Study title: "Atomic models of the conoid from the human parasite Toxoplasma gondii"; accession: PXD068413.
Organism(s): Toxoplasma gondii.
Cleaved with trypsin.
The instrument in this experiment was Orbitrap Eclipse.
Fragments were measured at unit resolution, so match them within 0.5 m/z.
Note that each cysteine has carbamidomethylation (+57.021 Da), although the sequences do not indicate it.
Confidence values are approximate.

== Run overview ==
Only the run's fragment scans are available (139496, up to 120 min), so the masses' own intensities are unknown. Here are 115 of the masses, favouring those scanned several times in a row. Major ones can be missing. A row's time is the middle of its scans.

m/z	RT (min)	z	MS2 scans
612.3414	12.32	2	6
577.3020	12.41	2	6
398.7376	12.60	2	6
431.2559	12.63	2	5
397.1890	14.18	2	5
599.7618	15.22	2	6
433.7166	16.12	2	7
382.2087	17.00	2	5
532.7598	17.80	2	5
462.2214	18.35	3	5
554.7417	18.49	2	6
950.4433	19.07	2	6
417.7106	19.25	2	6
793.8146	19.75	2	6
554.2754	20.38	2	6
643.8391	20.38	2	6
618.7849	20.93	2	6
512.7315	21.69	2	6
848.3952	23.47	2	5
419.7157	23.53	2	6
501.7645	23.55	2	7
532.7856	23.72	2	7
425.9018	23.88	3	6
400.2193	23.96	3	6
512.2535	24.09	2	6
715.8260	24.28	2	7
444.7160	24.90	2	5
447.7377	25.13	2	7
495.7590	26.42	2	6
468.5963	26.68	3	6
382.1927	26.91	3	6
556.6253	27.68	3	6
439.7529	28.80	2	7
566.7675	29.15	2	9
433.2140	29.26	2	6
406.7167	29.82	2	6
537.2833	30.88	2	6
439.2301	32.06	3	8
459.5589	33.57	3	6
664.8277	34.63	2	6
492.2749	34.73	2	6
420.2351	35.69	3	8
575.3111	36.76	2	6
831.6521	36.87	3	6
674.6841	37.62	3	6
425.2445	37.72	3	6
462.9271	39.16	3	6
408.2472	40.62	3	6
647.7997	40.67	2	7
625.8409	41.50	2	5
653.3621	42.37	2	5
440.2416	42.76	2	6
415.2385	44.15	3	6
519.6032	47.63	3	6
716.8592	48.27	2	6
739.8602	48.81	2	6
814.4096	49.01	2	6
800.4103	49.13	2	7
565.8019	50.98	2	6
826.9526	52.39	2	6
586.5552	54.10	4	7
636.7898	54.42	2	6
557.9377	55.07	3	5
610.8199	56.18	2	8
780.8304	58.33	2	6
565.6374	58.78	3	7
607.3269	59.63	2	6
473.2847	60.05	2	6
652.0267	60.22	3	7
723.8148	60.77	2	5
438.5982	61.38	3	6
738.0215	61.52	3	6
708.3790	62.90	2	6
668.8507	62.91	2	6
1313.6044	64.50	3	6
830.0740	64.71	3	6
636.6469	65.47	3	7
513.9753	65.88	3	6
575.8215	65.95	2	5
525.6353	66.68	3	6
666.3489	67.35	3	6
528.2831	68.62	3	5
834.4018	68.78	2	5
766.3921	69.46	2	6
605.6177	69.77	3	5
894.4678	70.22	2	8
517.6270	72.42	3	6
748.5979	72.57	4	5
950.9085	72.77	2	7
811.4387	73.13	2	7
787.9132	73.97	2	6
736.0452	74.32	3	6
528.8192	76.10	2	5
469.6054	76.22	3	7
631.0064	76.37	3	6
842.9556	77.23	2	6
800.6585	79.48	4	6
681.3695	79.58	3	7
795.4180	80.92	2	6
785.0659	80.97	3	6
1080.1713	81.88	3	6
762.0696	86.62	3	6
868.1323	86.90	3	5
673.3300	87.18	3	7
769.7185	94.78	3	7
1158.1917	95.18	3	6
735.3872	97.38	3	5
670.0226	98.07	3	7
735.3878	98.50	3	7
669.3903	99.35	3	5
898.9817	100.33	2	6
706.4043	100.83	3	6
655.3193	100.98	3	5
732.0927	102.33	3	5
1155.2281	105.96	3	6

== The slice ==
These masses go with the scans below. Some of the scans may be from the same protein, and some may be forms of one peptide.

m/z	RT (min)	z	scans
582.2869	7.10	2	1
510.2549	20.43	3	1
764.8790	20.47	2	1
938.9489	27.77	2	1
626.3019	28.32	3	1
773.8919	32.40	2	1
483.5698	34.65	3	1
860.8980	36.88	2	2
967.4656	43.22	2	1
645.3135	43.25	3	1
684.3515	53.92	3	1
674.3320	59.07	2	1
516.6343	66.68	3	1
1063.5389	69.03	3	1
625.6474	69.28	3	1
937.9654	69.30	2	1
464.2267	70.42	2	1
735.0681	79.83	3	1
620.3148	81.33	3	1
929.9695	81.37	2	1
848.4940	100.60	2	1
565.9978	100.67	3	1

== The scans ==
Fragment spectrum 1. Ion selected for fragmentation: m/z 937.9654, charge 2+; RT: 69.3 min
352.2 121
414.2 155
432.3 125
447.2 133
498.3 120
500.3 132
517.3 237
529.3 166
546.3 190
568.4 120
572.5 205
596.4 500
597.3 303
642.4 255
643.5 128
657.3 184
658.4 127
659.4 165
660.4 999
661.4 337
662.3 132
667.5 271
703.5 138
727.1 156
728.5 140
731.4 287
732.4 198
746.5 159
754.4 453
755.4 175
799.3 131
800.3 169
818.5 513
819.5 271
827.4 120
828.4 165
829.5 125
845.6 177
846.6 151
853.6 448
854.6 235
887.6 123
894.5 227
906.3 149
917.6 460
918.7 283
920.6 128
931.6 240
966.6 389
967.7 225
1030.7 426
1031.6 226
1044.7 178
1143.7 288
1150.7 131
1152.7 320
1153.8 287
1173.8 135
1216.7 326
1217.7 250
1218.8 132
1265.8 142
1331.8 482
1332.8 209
Top candidate: AAAANM(ox)LWIVSAPPSGM(ox)R (highly likely, 90%)
Protein: MIR domain-containing protein (TGME49_228630, S8GFY7)
Ion assignments:
m/z 660.4: y6
m/z 731.4: y7
m/z 818.5: y8
m/z 917.6: y9
m/z 1030.7: y10
m/z 1216.7: y11
m/z 546.3: b6
m/z 659.4: b7
m/z 845.6: b8
m/z 529.3: b6-17
m/z 827.4: b8-18
m/z 828.4: b8-17
m/z 642.4: b7-17 or y6-18
m/z 661.4: y6 iso1
m/z 819.5: y8 iso1
m/z 918.7: y9 iso1
m/z 1031.6: y10 iso1
m/z 1217.7: y11 iso1

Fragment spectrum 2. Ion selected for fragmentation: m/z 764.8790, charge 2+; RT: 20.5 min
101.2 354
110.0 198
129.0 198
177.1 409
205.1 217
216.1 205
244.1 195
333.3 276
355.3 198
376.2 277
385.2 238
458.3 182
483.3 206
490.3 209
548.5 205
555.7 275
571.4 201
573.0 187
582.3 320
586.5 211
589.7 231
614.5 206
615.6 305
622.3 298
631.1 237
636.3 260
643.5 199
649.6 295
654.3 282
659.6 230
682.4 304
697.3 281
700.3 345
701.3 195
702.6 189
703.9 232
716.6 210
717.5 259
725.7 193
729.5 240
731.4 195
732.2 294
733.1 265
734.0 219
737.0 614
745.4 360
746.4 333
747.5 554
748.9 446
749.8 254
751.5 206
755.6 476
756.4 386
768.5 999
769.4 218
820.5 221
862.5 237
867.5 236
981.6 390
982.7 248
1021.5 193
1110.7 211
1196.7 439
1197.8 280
Top candidate: GFQSQNVADVQAHK (almost certain, 99%)
Protein: NOL1/NOP2/sun family protein (TGME49_288530, S8EZR0)
Ion assignments:
m/z 355.3: y3
m/z 483.3: y4
m/z 582.3: y5
m/z 697.3: y6
m/z 768.5: y7
m/z 867.5: y8
m/z 981.6: y9
m/z 1196.7: y11
m/z 205.1: b2
m/z 333.3: b3
m/z 751.5: y7-17
m/z 177.1: a2
m/z 755.6: parent-18(2+)
m/z 110.0: immonium H
m/z 769.4: y7 iso1
m/z 982.7: y9 iso1
m/z 1197.8: y11 iso1

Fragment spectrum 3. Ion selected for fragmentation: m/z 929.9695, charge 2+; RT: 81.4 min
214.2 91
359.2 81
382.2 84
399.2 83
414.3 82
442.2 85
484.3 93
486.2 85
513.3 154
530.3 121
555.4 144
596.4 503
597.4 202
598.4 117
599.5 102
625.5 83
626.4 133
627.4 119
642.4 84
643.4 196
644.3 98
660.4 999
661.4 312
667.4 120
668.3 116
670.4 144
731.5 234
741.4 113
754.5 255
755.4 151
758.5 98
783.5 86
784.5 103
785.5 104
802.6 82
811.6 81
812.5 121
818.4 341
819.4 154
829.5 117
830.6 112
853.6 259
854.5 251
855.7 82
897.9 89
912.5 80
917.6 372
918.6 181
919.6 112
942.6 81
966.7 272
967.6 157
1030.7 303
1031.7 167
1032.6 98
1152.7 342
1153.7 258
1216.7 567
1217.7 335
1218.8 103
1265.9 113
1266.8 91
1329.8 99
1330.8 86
Against scan 1, the neutral mass is about 15.99 Da lighter. Recurring here: scan 1's y6, y7, y8, y9, y10 and y11. Shifted by that mass: scan 1's b6 to 530.3, b7 to 643.4, b8 to 829.5.
Top candidate: AAAANMLWIVSAPPSGM(ox)R (almost certain, 99%)
Protein: MIR domain-containing protein (TGME49_228630, S8GFY7)
Ion assignments:
m/z 660.4: y6
m/z 731.5: y7
m/z 818.4: y8
m/z 917.6: y9
m/z 1030.7: y10
m/z 1216.7: y11
m/z 1329.8: y12
m/z 214.2: b3
m/z 399.2: b5
m/z 530.3: b6
m/z 643.4: b7
m/z 829.5: b8
m/z 942.6: b9
m/z 382.2: b5-17
m/z 513.3: b6-17
m/z 625.5: b7-18
m/z 626.4: b7-17
m/z 812.5: b8-17
m/z 644.3: b7 iso1
m/z 661.4: y6 iso1
m/z 819.4: y8 iso1
m/z 918.6: y9 iso1
m/z 1031.7: y10 iso1
m/z 1217.7: y11 iso1
m/z 1330.8: y12 iso1

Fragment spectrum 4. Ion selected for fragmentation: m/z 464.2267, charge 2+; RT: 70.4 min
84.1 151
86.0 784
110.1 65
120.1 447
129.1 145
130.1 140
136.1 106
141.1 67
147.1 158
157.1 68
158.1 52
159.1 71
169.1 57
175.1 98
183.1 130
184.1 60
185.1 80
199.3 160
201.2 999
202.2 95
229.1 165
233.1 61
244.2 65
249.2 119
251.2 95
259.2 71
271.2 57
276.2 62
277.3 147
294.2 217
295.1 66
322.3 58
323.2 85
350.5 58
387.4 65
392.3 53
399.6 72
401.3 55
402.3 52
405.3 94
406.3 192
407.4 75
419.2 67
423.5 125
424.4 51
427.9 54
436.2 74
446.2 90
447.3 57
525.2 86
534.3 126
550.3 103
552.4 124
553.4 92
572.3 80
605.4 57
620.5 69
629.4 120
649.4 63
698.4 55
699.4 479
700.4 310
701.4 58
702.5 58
Top candidate: DLFEEFK (highly likely, 95%)
Protein: At4g15545-like C-terminal domain-containing protein (TGME49_265420, A0A125YIZ0)
Ion assignments:
m/z 147.1: y1
m/z 294.2: y2
m/z 552.4: y4
m/z 699.4: y5
m/z 229.1: b2
m/z 129.1: y1-18
m/z 276.2: y2-18
m/z 405.3: y3-18
m/z 406.3: y3-17
m/z 534.3: y4-18
m/z 201.2: a2
m/z 86.0: immonium L/I
m/z 120.1: immonium F
m/z 407.4: y3-17 iso1

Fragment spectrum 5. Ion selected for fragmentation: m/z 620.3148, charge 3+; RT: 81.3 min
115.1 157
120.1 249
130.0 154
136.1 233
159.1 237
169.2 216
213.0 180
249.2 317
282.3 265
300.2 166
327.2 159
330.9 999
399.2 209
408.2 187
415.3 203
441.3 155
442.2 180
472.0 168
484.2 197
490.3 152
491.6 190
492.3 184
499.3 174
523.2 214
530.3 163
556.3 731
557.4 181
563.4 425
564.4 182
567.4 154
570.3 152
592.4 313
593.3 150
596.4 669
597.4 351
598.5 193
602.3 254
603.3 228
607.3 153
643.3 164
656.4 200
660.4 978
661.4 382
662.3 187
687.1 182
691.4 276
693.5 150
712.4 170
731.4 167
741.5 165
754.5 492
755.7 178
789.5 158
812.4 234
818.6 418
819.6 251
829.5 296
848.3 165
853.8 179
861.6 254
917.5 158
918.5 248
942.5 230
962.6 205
Same neutral mass as scan 3, at another charge and at about the same time. Shared peaks include that scan's b5, b6, b8, b9, y6, y7, y8 and y9.
Top candidate: AAAANMLWIVSAPPSGM(ox)R (almost certain, 99%)
Protein: MIR domain-containing protein (TGME49_228630, S8GFY7)
Ion assignments:
m/z 563.4: y5
m/z 282.3: y5(2+)
m/z 660.4: y6
m/z 330.9: y6(2+)
m/z 731.4: y7
m/z 818.6: y8
m/z 917.5: y9
m/z 399.2: b5
m/z 530.3: b6
m/z 829.5: b8
m/z 942.5: b9
m/z 472.0: b9(2+)
m/z 115.1: a2
m/z 643.3: b7 or y6-17
m/z 159.1: immonium W
m/z 564.4: y5 iso1
m/z 661.4: y6 iso1
m/z 819.6: y8 iso1

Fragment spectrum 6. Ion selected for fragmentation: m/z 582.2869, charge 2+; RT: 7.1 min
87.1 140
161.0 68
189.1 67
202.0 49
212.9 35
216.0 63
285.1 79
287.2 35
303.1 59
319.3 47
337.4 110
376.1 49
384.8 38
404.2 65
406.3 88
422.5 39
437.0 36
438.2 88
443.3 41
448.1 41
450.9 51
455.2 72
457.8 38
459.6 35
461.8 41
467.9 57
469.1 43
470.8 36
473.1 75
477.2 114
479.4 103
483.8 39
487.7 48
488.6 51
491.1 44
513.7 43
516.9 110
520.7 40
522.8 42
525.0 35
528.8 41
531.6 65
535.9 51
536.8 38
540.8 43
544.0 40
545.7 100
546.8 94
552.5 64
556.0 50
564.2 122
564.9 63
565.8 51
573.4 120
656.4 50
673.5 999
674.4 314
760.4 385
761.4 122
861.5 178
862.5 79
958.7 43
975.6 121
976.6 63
Top candidate: TSNTSPVASGSR (almost certain, 99%)
Protein: NOL1/NOP2/sun family protein (TGME49_288530, S8EZR0)
Ion assignments:
m/z 319.3: y3
m/z 406.3: y4
m/z 477.2: y5
m/z 673.5: y7
m/z 337.4: y7(2+)
m/z 760.4: y8
m/z 861.5: y9
m/z 975.6: y10
m/z 189.1: b2
m/z 303.1: b3
m/z 404.2: b4
m/z 656.4: y7-17
m/z 479.4: y10-18(2+)
m/z 285.1: b3-18
m/z 573.4: parent-18(2+)
m/z 674.4: y7 iso1
m/z 761.4: y8 iso1
m/z 862.5: y9 iso1
m/z 976.6: y10 iso1

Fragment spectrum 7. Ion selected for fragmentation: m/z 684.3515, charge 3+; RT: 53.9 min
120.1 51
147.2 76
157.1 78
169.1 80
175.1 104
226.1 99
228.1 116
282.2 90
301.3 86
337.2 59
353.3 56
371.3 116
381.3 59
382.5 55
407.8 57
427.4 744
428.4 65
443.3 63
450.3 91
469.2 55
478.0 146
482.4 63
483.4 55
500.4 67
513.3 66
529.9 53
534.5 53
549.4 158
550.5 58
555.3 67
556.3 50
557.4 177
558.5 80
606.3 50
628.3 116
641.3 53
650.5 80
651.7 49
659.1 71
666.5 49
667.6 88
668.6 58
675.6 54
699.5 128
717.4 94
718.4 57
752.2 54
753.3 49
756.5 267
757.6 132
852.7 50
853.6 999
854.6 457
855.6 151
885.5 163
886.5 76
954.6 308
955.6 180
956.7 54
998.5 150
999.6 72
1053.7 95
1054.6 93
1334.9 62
Top candidate: SSASSEPAPALVTPGAAGEPVR (almost certain, 99%)
Protein: MIR domain-containing protein (TGME49_228630, S8GFY7)
Ion assignments:
m/z 371.3: y3
m/z 500.4: y4
m/z 557.4: y5
m/z 699.5: y7
m/z 756.5: y8
m/z 853.6: y9
m/z 427.4: y9(2+)
m/z 954.6: y10
m/z 478.0: y10(2+)
m/z 1053.7: y11
m/z 1334.9: y14
m/z 752.2: y16(2+)
m/z 717.4: b8
m/z 885.5: b10
m/z 998.5: b11
m/z 353.3: y3-18
m/z 482.4: y4-18
m/z 659.1: y14-18(2+)
m/z 147.2: a2
m/z 175.1: y1 or b2
m/z 549.4: b6 or b12(2+)
m/z 628.3: b7-18 or y6
m/z 558.5: y5 iso1
m/z 718.4: b8 iso1
m/z 757.6: y8 iso1
m/z 854.6: y9 iso1
m/z 886.5: b10 iso1
m/z 955.6: y10 iso1
m/z 999.6: b11 iso1

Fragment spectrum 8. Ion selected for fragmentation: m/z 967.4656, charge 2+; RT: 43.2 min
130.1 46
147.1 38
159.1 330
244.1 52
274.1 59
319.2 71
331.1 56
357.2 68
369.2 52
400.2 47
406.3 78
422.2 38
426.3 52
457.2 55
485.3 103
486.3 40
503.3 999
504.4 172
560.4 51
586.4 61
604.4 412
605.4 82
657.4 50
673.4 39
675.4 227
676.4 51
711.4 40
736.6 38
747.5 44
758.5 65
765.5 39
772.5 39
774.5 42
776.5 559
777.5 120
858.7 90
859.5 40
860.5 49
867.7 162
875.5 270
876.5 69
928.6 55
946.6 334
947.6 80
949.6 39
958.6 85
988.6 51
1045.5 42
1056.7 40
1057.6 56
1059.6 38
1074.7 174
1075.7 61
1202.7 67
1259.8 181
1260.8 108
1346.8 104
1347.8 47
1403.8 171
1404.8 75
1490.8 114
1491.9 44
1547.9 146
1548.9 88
Top candidate: ISWGSGSGQQAVTATPSGDK (almost certain, 99%)
Protein: MIR domain-containing protein (TGME49_228630, S8GFY7)
Ion assignments:
m/z 147.1: y1
m/z 319.2: y3
m/z 406.3: y4
m/z 503.3: y5
m/z 604.4: y6
m/z 776.5: y8
m/z 875.5: y9
m/z 946.6: y10
m/z 1074.7: y11
m/z 1202.7: y12
m/z 1259.8: y13
m/z 1346.8: y14
m/z 1403.8: y15
m/z 1490.8: y16
m/z 1547.9: y17
m/z 774.5: y17(2+)
m/z 867.7: y18(2+)
m/z 860.5: b9
m/z 988.6: b10
m/z 1059.6: b11
m/z 485.3: y5-18
m/z 586.4: y6-18
m/z 758.5: y8-18
m/z 928.6: y10-18
m/z 1056.7: y11-18
m/z 1057.6: y11-17
m/z 858.7: y18-18(2+)
m/z 369.2: b3-18
m/z 426.3: b4-18
m/z 560.4: a6
m/z 675.4: y7 or b7
m/z 958.6: parent-18(2+)
m/z 159.1: immonium W
m/z 504.4: y5 iso1
m/z 605.4: y6 iso1
m/z 777.5: y8 iso1
m/z 876.5: y9 iso1
m/z 947.6: y10 iso1
m/z 1075.7: y11 iso1
m/z 1260.8: y13 iso1
m/z 1347.8: y14 iso1
m/z 1404.8: y15 iso1
m/z 1491.9: y16 iso1
m/z 1548.9: y17 iso1

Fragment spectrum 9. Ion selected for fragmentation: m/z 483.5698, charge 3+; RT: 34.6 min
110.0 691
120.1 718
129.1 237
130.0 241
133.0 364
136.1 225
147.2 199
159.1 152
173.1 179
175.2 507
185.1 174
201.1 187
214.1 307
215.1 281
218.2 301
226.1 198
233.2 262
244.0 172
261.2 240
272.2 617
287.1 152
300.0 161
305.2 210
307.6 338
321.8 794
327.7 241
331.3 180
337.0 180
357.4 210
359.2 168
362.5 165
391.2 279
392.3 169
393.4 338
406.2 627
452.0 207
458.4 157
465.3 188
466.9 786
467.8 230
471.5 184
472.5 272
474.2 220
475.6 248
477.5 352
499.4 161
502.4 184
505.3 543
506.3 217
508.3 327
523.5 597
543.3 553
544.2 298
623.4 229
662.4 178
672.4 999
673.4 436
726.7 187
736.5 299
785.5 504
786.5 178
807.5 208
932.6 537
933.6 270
Top candidate: CGSVIFLEHGSSR (almost certain, 99%)
Protein: MIR domain-containing protein (TGME49_228630, S8GFY7)
Ion assignments:
m/z 175.2: y1
m/z 406.2: y4
m/z 543.3: y5
m/z 272.2: y5(2+)
m/z 672.4: y6
m/z 337.0: y6(2+)
m/z 785.5: y7
m/z 393.4: y7(2+)
m/z 932.6: y8
m/z 466.9: y8(2+)
m/z 523.5: y9(2+)
m/z 218.2: b2
m/z 305.2: b3
m/z 331.3: y3-18
m/z 287.1: b3-18
m/z 133.0: a1
m/z 110.0: immonium H
m/z 120.1: immonium F
m/z 673.4: y6 iso1
m/z 786.5: y7 iso1
m/z 933.6: y8 iso1

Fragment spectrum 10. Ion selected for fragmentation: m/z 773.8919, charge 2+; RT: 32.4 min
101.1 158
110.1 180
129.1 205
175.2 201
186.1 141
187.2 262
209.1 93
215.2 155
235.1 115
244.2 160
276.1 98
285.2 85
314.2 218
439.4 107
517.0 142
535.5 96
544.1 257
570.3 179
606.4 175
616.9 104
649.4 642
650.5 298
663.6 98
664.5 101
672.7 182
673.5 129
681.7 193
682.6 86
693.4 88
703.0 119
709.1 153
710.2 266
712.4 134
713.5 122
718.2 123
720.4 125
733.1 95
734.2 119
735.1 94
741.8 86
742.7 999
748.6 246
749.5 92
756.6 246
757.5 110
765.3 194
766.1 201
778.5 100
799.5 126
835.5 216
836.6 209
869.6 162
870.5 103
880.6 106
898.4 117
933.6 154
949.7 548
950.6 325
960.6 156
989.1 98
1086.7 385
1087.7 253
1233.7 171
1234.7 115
Top candidate: GQQFHNSVPLYTR (almost certain, 99%)
Protein: NOL1/NOP2/sun family protein (TGME49_288530, S8EZR0)
Ion assignments:
m/z 175.2: y1
m/z 276.1: y2
m/z 439.4: y3
m/z 649.4: y5
m/z 748.6: y6
m/z 835.5: y7
m/z 949.7: y8
m/z 1086.7: y9
m/z 544.1: y9(2+)
m/z 1233.7: y10
m/z 681.7: y11(2+)
m/z 186.1: b2
m/z 314.2: b3
m/z 712.4: b6
m/z 799.5: b7
m/z 898.4: b8
m/z 570.3: a5
m/z 110.1: immonium H
m/z 650.5: y5 iso1
m/z 749.5: y6 iso1
m/z 950.6: y8 iso1
m/z 1087.7: y9 iso1
m/z 1234.7: y10 iso1

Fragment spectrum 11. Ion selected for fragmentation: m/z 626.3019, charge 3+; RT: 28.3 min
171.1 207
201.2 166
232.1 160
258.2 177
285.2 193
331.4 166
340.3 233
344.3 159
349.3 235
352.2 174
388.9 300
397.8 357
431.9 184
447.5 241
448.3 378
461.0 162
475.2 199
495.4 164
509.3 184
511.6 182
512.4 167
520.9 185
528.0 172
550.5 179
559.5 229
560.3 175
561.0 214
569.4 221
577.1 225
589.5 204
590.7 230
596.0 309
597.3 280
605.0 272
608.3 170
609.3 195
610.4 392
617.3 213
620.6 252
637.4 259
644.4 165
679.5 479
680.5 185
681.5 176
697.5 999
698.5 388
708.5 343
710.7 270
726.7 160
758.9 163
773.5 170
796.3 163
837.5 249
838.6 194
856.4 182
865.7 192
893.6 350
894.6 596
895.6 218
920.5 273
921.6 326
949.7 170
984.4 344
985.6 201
Top candidate: RQPLDSPVM(ox)EAQM(ox)AGSK (almost certain, 99%)
Protein: MIR domain-containing protein (TGME49_228630, S8GFY7)
Ion assignments:
m/z 509.3: y5
m/z 637.4: y6
m/z 708.5: y7
m/z 837.5: y8
m/z 984.4: y9
m/z 285.2: b2
m/z 495.4: b4
m/z 610.4: b5
m/z 697.5: b6
m/z 349.3: b6(2+)
m/z 397.8: b7(2+)
m/z 893.6: b8
m/z 447.5: b8(2+)
m/z 520.9: b9(2+)
m/z 344.3: y4-18
m/z 679.5: b6-18
m/z 680.5: b6-18 iso1
m/z 698.5: b6 iso1
m/z 985.6: y9 iso1

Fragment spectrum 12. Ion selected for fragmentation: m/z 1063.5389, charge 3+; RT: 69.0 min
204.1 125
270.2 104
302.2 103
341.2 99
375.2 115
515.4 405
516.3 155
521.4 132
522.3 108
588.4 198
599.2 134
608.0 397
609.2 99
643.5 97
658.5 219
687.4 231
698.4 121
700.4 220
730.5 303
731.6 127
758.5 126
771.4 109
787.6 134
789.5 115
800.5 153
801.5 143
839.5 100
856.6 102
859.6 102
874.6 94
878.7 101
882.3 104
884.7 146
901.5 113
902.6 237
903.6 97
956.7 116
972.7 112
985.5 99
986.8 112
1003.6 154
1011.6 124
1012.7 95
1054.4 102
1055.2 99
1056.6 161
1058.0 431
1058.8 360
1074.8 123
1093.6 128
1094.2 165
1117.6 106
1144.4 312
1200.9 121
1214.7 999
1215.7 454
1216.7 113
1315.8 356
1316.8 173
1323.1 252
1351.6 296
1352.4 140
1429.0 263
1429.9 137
Top candidate: LSSAEGPFLTAPSSSTGAVLTPNTGDSKPVDGK (highly likely, 90%)
Protein: At4g15545-like C-terminal domain-containing protein (TGME49_265420, A0A125YIZ0)
Ion assignments:
m/z 204.1: y2
m/z 515.4: y5
m/z 643.5: y6
m/z 730.5: y7
m/z 1117.6: y11
m/z 1214.7: y12
m/z 608.0: y12(2+)
m/z 1315.8: y13
m/z 658.5: y13(2+)
m/z 1429.0: y14
m/z 1200.9: y25(2+)
m/z 882.3: y27(3+)
m/z 1351.6: y28(2+)
m/z 901.5: y28(3+)
m/z 789.5: b8
m/z 1074.8: b11
m/z 302.2: y3-17
m/z 270.2: b3-18
m/z 1056.6: b11-18
m/z 758.5: b16-18(2+)
m/z 874.6: a9
m/z 884.7: b9-18 or y9-18
m/z 902.6: y9 or b9
m/z 985.5: b10-18 or y10-18
m/z 1003.6: y10 or b10
m/z 1093.6: y23(2+) or b23(2+)
m/z 1144.4: y24(2+) or b24(2+)
m/z 516.3: y5 iso1
m/z 731.6: y7 iso1
m/z 1215.7: y12 iso1
m/z 1316.8: y13 iso1
m/z 1429.9: y14 iso1

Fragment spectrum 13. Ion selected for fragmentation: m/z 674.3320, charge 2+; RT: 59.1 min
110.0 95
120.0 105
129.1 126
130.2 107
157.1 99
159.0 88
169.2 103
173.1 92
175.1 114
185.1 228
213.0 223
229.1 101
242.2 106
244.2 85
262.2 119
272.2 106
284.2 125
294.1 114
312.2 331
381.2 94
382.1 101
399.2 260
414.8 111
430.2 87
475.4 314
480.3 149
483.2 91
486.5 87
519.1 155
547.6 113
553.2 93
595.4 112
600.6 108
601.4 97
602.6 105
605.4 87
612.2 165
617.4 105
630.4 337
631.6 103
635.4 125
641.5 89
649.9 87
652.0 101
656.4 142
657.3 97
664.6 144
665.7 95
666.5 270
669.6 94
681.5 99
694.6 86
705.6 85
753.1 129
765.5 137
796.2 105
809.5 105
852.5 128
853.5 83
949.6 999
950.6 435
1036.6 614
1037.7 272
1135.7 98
Top candidate: DPVSPSVADAFSR (almost certain, 99%)
Protein: ATP-dependent RNA helicase (TGME49_291670, A0A125YM03)
Ion assignments:
m/z 175.1: y1
m/z 262.2: y2
m/z 480.3: y4
m/z 595.4: y5
m/z 765.5: y7
m/z 852.5: y8
m/z 949.6: y9
m/z 475.4: y9(2+)
m/z 1036.6: y10
m/z 1135.7: y11
m/z 213.0: b2
m/z 312.2: b3
m/z 399.2: b4
m/z 157.1: y1-18
m/z 244.2: y2-18
m/z 294.1: b3-18
m/z 381.2: b4-18
m/z 185.1: a2
m/z 284.2: a3
m/z 120.0: immonium F
m/z 853.5: y8 iso1
m/z 950.6: y9 iso1
m/z 1037.7: y10 iso1

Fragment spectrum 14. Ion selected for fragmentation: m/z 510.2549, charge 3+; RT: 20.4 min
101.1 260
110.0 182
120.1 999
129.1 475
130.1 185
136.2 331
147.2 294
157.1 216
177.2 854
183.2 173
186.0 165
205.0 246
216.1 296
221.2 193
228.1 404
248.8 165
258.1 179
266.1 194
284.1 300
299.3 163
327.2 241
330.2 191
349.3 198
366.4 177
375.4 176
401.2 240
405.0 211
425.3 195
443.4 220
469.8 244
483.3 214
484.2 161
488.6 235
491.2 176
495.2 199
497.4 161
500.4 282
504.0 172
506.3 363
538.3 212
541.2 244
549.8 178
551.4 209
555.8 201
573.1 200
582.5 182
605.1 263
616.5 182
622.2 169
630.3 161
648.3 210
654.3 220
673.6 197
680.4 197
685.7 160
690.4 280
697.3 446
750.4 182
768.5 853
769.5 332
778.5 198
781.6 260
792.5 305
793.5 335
The same neutral mass as scan 2, at another charge and at about the same time. The peaks in common include that scan's b2, y4, y6 and y7.
Top candidate: GFQSQNVADVQAHK (almost certain, 99%)
Protein: NOL1/NOP2/sun family protein (TGME49_288530, S8EZR0)
Ion assignments:
m/z 147.2: y1
m/z 284.1: y2
m/z 483.3: y4
m/z 697.3: y6
m/z 349.3: y6(2+)
m/z 768.5: y7
m/z 555.8: y10(2+)
m/z 205.0: b2
m/z 129.1: y1-18
m/z 177.2: a2
m/z 491.2: y9(2+) or y13(3+)
m/z 110.0: immonium H
m/z 120.1: immonium F
m/z 769.5: y7 iso1

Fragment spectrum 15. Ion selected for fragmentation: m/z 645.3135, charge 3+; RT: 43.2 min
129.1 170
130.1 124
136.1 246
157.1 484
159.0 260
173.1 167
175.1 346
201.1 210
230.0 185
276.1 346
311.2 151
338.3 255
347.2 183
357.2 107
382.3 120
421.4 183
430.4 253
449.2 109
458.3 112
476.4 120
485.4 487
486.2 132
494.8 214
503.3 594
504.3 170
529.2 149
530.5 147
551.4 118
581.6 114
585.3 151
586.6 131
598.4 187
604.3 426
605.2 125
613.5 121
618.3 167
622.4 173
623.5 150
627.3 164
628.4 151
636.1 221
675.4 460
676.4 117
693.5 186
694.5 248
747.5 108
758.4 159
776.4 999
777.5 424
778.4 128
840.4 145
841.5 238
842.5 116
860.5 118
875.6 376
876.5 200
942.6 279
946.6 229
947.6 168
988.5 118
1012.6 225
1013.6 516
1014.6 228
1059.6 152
Same neutral mass as scan 8, in a different charge state and at about the same time. Shared peaks include that scan's b9, b10, b11, y5, y6, y8, y9 and y10.
Top candidate: ISWGSGSGQQAVTATPSGDK (highly likely, 90%)
Protein: MIR domain-containing protein (TGME49_228630, S8GFY7)
Ion assignments:
m/z 503.3: y5
m/z 604.3: y6
m/z 776.4: y8
m/z 875.6: y9
m/z 946.6: y10
m/z 201.1: b2
m/z 860.5: b9
m/z 988.5: b10
m/z 494.8: b10(2+)
m/z 1059.6: b11
m/z 758.4: y8-18
m/z 173.1: a2
m/z 338.3: y7(2+) or b7(2+)
m/z 675.4: y7 or b7
m/z 159.0: immonium W
m/z 504.3: y5 iso1
m/z 605.2: y6 iso1
m/z 777.5: y8 iso1
m/z 876.5: y9 iso1
m/z 947.6: y10 iso1

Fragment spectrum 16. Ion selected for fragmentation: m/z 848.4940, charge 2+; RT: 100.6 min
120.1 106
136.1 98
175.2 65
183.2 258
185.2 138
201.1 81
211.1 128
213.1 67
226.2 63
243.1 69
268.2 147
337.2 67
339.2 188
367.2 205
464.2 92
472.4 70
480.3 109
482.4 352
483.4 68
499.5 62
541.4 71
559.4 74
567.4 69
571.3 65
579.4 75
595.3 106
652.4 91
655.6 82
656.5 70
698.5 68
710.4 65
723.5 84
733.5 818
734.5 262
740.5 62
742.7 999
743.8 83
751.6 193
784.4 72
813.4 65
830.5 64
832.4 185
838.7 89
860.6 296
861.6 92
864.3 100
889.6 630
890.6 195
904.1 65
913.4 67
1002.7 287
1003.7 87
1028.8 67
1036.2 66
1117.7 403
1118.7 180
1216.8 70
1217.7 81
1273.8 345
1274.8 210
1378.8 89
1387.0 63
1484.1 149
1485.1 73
Top candidate: LVPLGVDIGVPGLSGFR (almost certain, 99%)
Protein: NOL1/NOP2/sun family protein (TGME49_288530, S8EZR0)
Ion assignments:
m/z 175.2: y1
m/z 733.5: y7
m/z 832.4: y8
m/z 889.6: y9
m/z 1002.7: y10
m/z 1117.7: y11
m/z 559.4: y11(2+)
m/z 1216.8: y12
m/z 1273.8: y13
m/z 1387.0: y14
m/z 1484.1: y15
m/z 742.7: y15(2+)
m/z 213.1: b2
m/z 480.3: b5
m/z 864.3: b9
m/z 185.2: a2
m/z 120.1: immonium F
m/z 734.5: y7 iso1
m/z 890.6: y9 iso1
m/z 1003.7: y10 iso1
m/z 1118.7: y11 iso1
m/z 1274.8: y13 iso1
m/z 1485.1: y15 iso1

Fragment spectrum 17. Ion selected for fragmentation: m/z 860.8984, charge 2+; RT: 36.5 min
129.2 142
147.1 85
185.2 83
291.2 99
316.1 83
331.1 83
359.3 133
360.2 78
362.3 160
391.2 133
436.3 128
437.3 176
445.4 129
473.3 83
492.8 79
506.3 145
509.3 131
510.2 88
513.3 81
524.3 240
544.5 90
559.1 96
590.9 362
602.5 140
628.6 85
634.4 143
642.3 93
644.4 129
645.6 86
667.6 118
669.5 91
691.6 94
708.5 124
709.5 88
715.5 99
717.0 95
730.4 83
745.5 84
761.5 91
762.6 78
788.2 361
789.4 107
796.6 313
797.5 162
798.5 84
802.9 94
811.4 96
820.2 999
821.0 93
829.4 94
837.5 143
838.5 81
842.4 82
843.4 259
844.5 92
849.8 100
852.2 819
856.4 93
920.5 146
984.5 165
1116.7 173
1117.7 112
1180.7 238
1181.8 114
Compared with scan 11, the neutral mass is about 156.10 Da lighter. The peaks in common include scan 11's y5, y7, y8 and y9.
Top candidate: QPLDSPVM(ox)EAQM(ox)AGSK (almost certain, 99%)
Protein: MIR domain-containing protein (TGME49_228630, S8GFY7)
Ion assignments:
m/z 147.1: y1
m/z 291.2: y3
m/z 362.3: y4
m/z 509.3: y5
m/z 708.5: y7
m/z 837.5: y8
m/z 984.5: y9
m/z 492.8: y9(2+)
m/z 1180.7: y11
m/z 590.9: y11(2+)
m/z 634.4: y12(2+)
m/z 129.2: y1-18
m/z 788.2: y15-18(2+)
m/z 436.3: b4-18
m/z 437.3: b4-17
m/z 524.3: b5-17
m/z 513.3: a5
m/z 852.2: parent-18(2+)
m/z 838.5: y8 iso1
m/z 1181.8: y11 iso1

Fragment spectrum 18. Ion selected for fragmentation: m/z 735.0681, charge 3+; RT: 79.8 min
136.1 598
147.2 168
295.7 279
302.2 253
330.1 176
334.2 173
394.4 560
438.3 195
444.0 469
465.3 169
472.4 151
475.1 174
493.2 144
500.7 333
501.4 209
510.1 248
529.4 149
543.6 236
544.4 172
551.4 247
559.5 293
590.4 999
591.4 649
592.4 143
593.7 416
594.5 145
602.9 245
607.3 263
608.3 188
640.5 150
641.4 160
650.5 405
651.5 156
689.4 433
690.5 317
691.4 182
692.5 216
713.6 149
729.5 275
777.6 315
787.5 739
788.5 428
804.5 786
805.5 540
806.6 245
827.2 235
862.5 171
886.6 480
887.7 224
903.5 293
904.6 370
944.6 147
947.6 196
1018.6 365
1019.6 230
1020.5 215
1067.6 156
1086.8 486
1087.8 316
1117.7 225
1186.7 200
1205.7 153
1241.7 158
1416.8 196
Top candidate: EGRPVTYGSAVSLVHVLSGFK (almost certain, 99%)
Protein: MIR domain-containing protein (TGME49_228630, S8GFY7)
Ion assignments:
m/z 147.2: y1
m/z 438.3: y4
m/z 551.4: y5
m/z 650.5: y6
m/z 787.5: y7
m/z 394.4: y7(2+)
m/z 886.6: y8
m/z 444.0: y8(2+)
m/z 1086.8: y10
m/z 593.7: y11(2+)
m/z 640.5: b6
m/z 947.6: b9
m/z 1018.6: b10
m/z 510.1: b10(2+)
m/z 1117.7: b11
m/z 559.5: b11(2+)
m/z 602.9: b12(2+)
m/z 1416.8: b14
m/z 777.6: b15(2+)
m/z 827.2: b16(2+)
m/z 729.5: parent-18(3+)
m/z 136.1: immonium Y
m/z 651.5: y6 iso1
m/z 788.5: y7 iso1
m/z 887.7: y8 iso1
m/z 1019.6: b10 iso1
m/z 1087.8: y10 iso1

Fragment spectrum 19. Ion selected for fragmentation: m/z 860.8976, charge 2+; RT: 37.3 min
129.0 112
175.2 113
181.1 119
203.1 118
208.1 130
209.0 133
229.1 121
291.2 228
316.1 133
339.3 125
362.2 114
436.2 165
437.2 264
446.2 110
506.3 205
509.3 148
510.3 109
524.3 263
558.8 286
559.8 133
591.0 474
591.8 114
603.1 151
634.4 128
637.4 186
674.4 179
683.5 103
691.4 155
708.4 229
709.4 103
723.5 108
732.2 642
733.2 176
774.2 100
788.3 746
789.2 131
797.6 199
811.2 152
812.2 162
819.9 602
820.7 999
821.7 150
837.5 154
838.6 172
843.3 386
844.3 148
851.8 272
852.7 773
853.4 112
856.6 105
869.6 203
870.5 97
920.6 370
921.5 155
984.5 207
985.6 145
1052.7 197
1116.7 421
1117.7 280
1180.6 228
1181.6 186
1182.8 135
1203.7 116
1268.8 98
Same precursor as scan 17. Recurring here: scan 17's y4, y5, y7, y8, y9, y11, y11(2+) and y12(2+).
Top candidate: QPLDSPVM(ox)EAQM(ox)AGSK (almost certain, 99%)
Protein: MIR domain-containing protein (TGME49_228630, S8GFY7)
Ion assignments:
m/z 291.2: y3
m/z 362.2: y4
m/z 509.3: y5
m/z 637.4: y6
m/z 708.4: y7
m/z 837.5: y8
m/z 984.5: y9
m/z 1180.6: y11
m/z 591.0: y11(2+)
m/z 634.4: y12(2+)
m/z 339.3: b3
m/z 436.2: b4-18
m/z 437.2: b4-17
m/z 524.3: b5-17
m/z 851.8: parent-18(2+)
m/z 709.4: y7 iso1
m/z 985.6: y9 iso1
m/z 1181.6: y11 iso1

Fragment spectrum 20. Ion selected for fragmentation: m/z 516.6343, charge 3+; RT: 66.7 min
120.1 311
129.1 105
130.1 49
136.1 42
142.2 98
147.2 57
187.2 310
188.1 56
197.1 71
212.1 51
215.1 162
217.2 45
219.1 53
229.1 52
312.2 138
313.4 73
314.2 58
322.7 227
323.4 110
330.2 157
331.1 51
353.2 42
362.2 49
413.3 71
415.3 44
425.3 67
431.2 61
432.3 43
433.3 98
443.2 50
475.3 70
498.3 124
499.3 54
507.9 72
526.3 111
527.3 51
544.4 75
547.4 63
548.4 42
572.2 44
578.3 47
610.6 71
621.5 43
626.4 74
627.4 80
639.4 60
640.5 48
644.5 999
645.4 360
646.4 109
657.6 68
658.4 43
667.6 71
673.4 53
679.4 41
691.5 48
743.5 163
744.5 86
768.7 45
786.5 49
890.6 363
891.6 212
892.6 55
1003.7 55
Top candidate: unknown

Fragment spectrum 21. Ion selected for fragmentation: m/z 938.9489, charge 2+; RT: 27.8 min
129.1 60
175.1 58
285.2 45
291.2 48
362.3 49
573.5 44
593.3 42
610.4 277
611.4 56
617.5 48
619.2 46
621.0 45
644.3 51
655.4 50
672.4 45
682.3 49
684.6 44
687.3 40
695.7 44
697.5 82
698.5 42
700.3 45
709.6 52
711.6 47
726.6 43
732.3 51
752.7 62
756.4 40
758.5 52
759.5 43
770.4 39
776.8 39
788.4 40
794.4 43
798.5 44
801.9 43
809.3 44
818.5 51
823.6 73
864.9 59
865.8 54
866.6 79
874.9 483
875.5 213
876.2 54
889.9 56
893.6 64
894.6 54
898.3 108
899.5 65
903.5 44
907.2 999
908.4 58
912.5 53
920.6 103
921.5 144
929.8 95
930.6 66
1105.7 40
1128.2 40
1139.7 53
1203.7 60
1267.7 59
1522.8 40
The same neutral mass as scan 11, at another charge. Shared peaks include that scan's b2, b5, b6 and b8.
Top candidate: RQPLDSPVM(ox)EAQM(ox)AGSK (almost certain, 99%)
Protein: MIR domain-containing protein (TGME49_228630, S8GFY7)
Ion assignments:
m/z 291.2: y3
m/z 362.3: y4
m/z 1267.7: y12
m/z 285.2: b2
m/z 610.4: b5
m/z 697.5: b6
m/z 794.4: b7
m/z 893.6: b8
m/z 593.3: b5-17
m/z 875.5: b8-18
m/z 929.8: parent-18(2+)
m/z 611.4: b5 iso1
m/z 698.5: b6 iso1

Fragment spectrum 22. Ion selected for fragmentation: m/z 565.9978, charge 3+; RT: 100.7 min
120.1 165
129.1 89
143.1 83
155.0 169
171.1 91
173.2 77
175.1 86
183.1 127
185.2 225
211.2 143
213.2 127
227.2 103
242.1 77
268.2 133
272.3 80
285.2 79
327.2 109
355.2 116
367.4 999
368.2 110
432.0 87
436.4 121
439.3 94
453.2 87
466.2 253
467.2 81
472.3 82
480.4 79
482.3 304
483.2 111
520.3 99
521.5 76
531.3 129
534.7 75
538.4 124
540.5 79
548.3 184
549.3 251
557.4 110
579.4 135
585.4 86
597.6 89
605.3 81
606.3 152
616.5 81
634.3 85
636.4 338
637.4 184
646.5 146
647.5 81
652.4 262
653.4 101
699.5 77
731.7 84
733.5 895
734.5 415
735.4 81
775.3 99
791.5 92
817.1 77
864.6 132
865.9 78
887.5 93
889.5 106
The same neutral mass as scan 16, at another charge and at about the same time. Shared peaks include that scan's b2, b5, b9, y1, y7 and y9.
Top candidate: LVPLGVDIGVPGLSGFR (almost certain, 99%)
Protein: NOL1/NOP2/sun family protein (TGME49_288530, S8EZR0)
Ion assignments:
m/z 175.1: y1
m/z 466.2: y4
m/z 636.4: y6
m/z 733.5: y7
m/z 367.4: y7(2+)
m/z 889.5: y9
m/z 213.2: b2
m/z 480.4: b5
m/z 864.6: b9
m/z 482.3: b10(2+)
m/z 185.2: a2
m/z 579.4: y5 or b6
m/z 120.1: immonium F
m/z 467.2: y4 iso1
m/z 734.5: y7 iso1

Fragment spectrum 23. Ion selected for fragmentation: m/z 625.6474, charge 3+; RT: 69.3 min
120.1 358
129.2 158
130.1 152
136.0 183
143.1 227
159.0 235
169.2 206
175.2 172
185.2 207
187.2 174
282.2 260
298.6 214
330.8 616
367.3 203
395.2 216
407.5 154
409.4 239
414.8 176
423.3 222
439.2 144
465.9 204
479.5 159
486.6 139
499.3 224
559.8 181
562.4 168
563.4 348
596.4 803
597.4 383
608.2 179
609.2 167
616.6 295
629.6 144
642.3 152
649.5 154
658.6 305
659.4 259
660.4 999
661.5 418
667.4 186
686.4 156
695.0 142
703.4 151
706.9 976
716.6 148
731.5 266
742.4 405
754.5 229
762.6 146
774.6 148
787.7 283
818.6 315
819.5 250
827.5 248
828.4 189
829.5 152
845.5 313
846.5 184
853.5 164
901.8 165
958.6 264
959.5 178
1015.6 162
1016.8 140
The same neutral mass as scan 1, in a different charge state and at about the same time. The peaks in common include that scan's b8, y6, y7 and y8.
Top candidate: AAAANM(ox)LWIVSAPPSGM(ox)R (almost certain, 99%)
Protein: MIR domain-containing protein (TGME49_228630, S8GFY7)
Ion assignments:
m/z 175.2: y1
m/z 563.4: y5
m/z 282.2: y5(2+)
m/z 660.4: y6
m/z 330.8: y6(2+)
m/z 731.5: y7
m/z 818.6: y8
m/z 845.5: b8
m/z 958.6: b9
m/z 661.5: y6 iso1
m/z 846.5: b8 iso1
m/z 959.5: b9 iso1

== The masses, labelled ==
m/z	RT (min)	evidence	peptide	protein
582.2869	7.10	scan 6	TSNTSPVASGSR	NOL1/NOP2/sun family protein (S8EZR0)
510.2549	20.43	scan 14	GFQSQNVADVQAHK	NOL1/NOP2/sun family protein (S8EZR0)
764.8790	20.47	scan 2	GFQSQNVADVQAHK	NOL1/NOP2/sun family protein (S8EZR0)
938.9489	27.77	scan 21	RQPLDSPVM(ox)EAQM(ox)AGSK	MIR domain-containing protein (S8GFY7)
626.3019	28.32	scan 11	RQPLDSPVM(ox)EAQM(ox)AGSK	MIR domain-containing protein (S8GFY7)
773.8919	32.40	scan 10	GQQFHNSVPLYTR	NOL1/NOP2/sun family protein (S8EZR0)
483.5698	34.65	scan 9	CGSVIFLEHGSSR	MIR domain-containing protein (S8GFY7)
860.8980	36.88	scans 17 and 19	QPLDSPVM(ox)EAQM(ox)AGSK	MIR domain-containing protein (S8GFY7)
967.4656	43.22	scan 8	ISWGSGSGQQAVTATPSGDK	MIR domain-containing protein (S8GFY7)
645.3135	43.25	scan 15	ISWGSGSGQQAVTATPSGDK	MIR domain-containing protein (S8GFY7)
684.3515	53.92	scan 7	SSASSEPAPALVTPGAAGEPVR	MIR domain-containing protein (S8GFY7)
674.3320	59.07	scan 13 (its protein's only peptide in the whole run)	DPVSPSVADAFSR	ATP-dependent RNA helicase (A0A125YM03) (rests on one peptide)
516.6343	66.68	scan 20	unassigned	-
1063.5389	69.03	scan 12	LSSAEGPFLTAPSSSTGAVLTPNTGDSKPVDGK	At4g15545-like C-terminal domain-containing protein (A0A125YIZ0)
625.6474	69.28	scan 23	AAAANM(ox)LWIVSAPPSGM(ox)R	MIR domain-containing protein (S8GFY7)
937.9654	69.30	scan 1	AAAANM(ox)LWIVSAPPSGM(ox)R	MIR domain-containing protein (S8GFY7)
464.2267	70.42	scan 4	DLFEEFK	At4g15545-like C-terminal domain-containing protein (A0A125YIZ0)
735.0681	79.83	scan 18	EGRPVTYGSAVSLVHVLSGFK	MIR domain-containing protein (S8GFY7)
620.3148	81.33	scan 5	AAAANMLWIVSAPPSGM(ox)R	MIR domain-containing protein (S8GFY7)
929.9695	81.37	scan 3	AAAANMLWIVSAPPSGM(ox)R	MIR domain-containing protein (S8GFY7)
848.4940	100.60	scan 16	LVPLGVDIGVPGLSGFR	NOL1/NOP2/sun family protein (S8EZR0)
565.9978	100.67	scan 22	LVPLGVDIGVPGLSGFR	NOL1/NOP2/sun family protein (S8EZR0)

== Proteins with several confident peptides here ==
- Scans 1, 3, 5, 7, 8, 9, 11, 15, 17, 18, 19, 21 and 23: 7 peptides of MIR domain-containing protein (TGME49_228630, S8GFY7). These scans cover residues 82-102 and 108-197 of its 328 residues.
- Scans 2, 6, 10, 14, 16 and 22: 4 peptides of NOL1/NOP2/sun family protein (TGME49_288530, S8EZR0). These scans cover residues 33-46, 542-571 and 690-701 of its 804 residues.
- Scans 4 and 12: 2 peptides of At4g15545-like C-terminal domain-containing protein (TGME49_265420, A0A125YIZ0). These scans cover residues 162-194 and 243-249 of its 256 residues.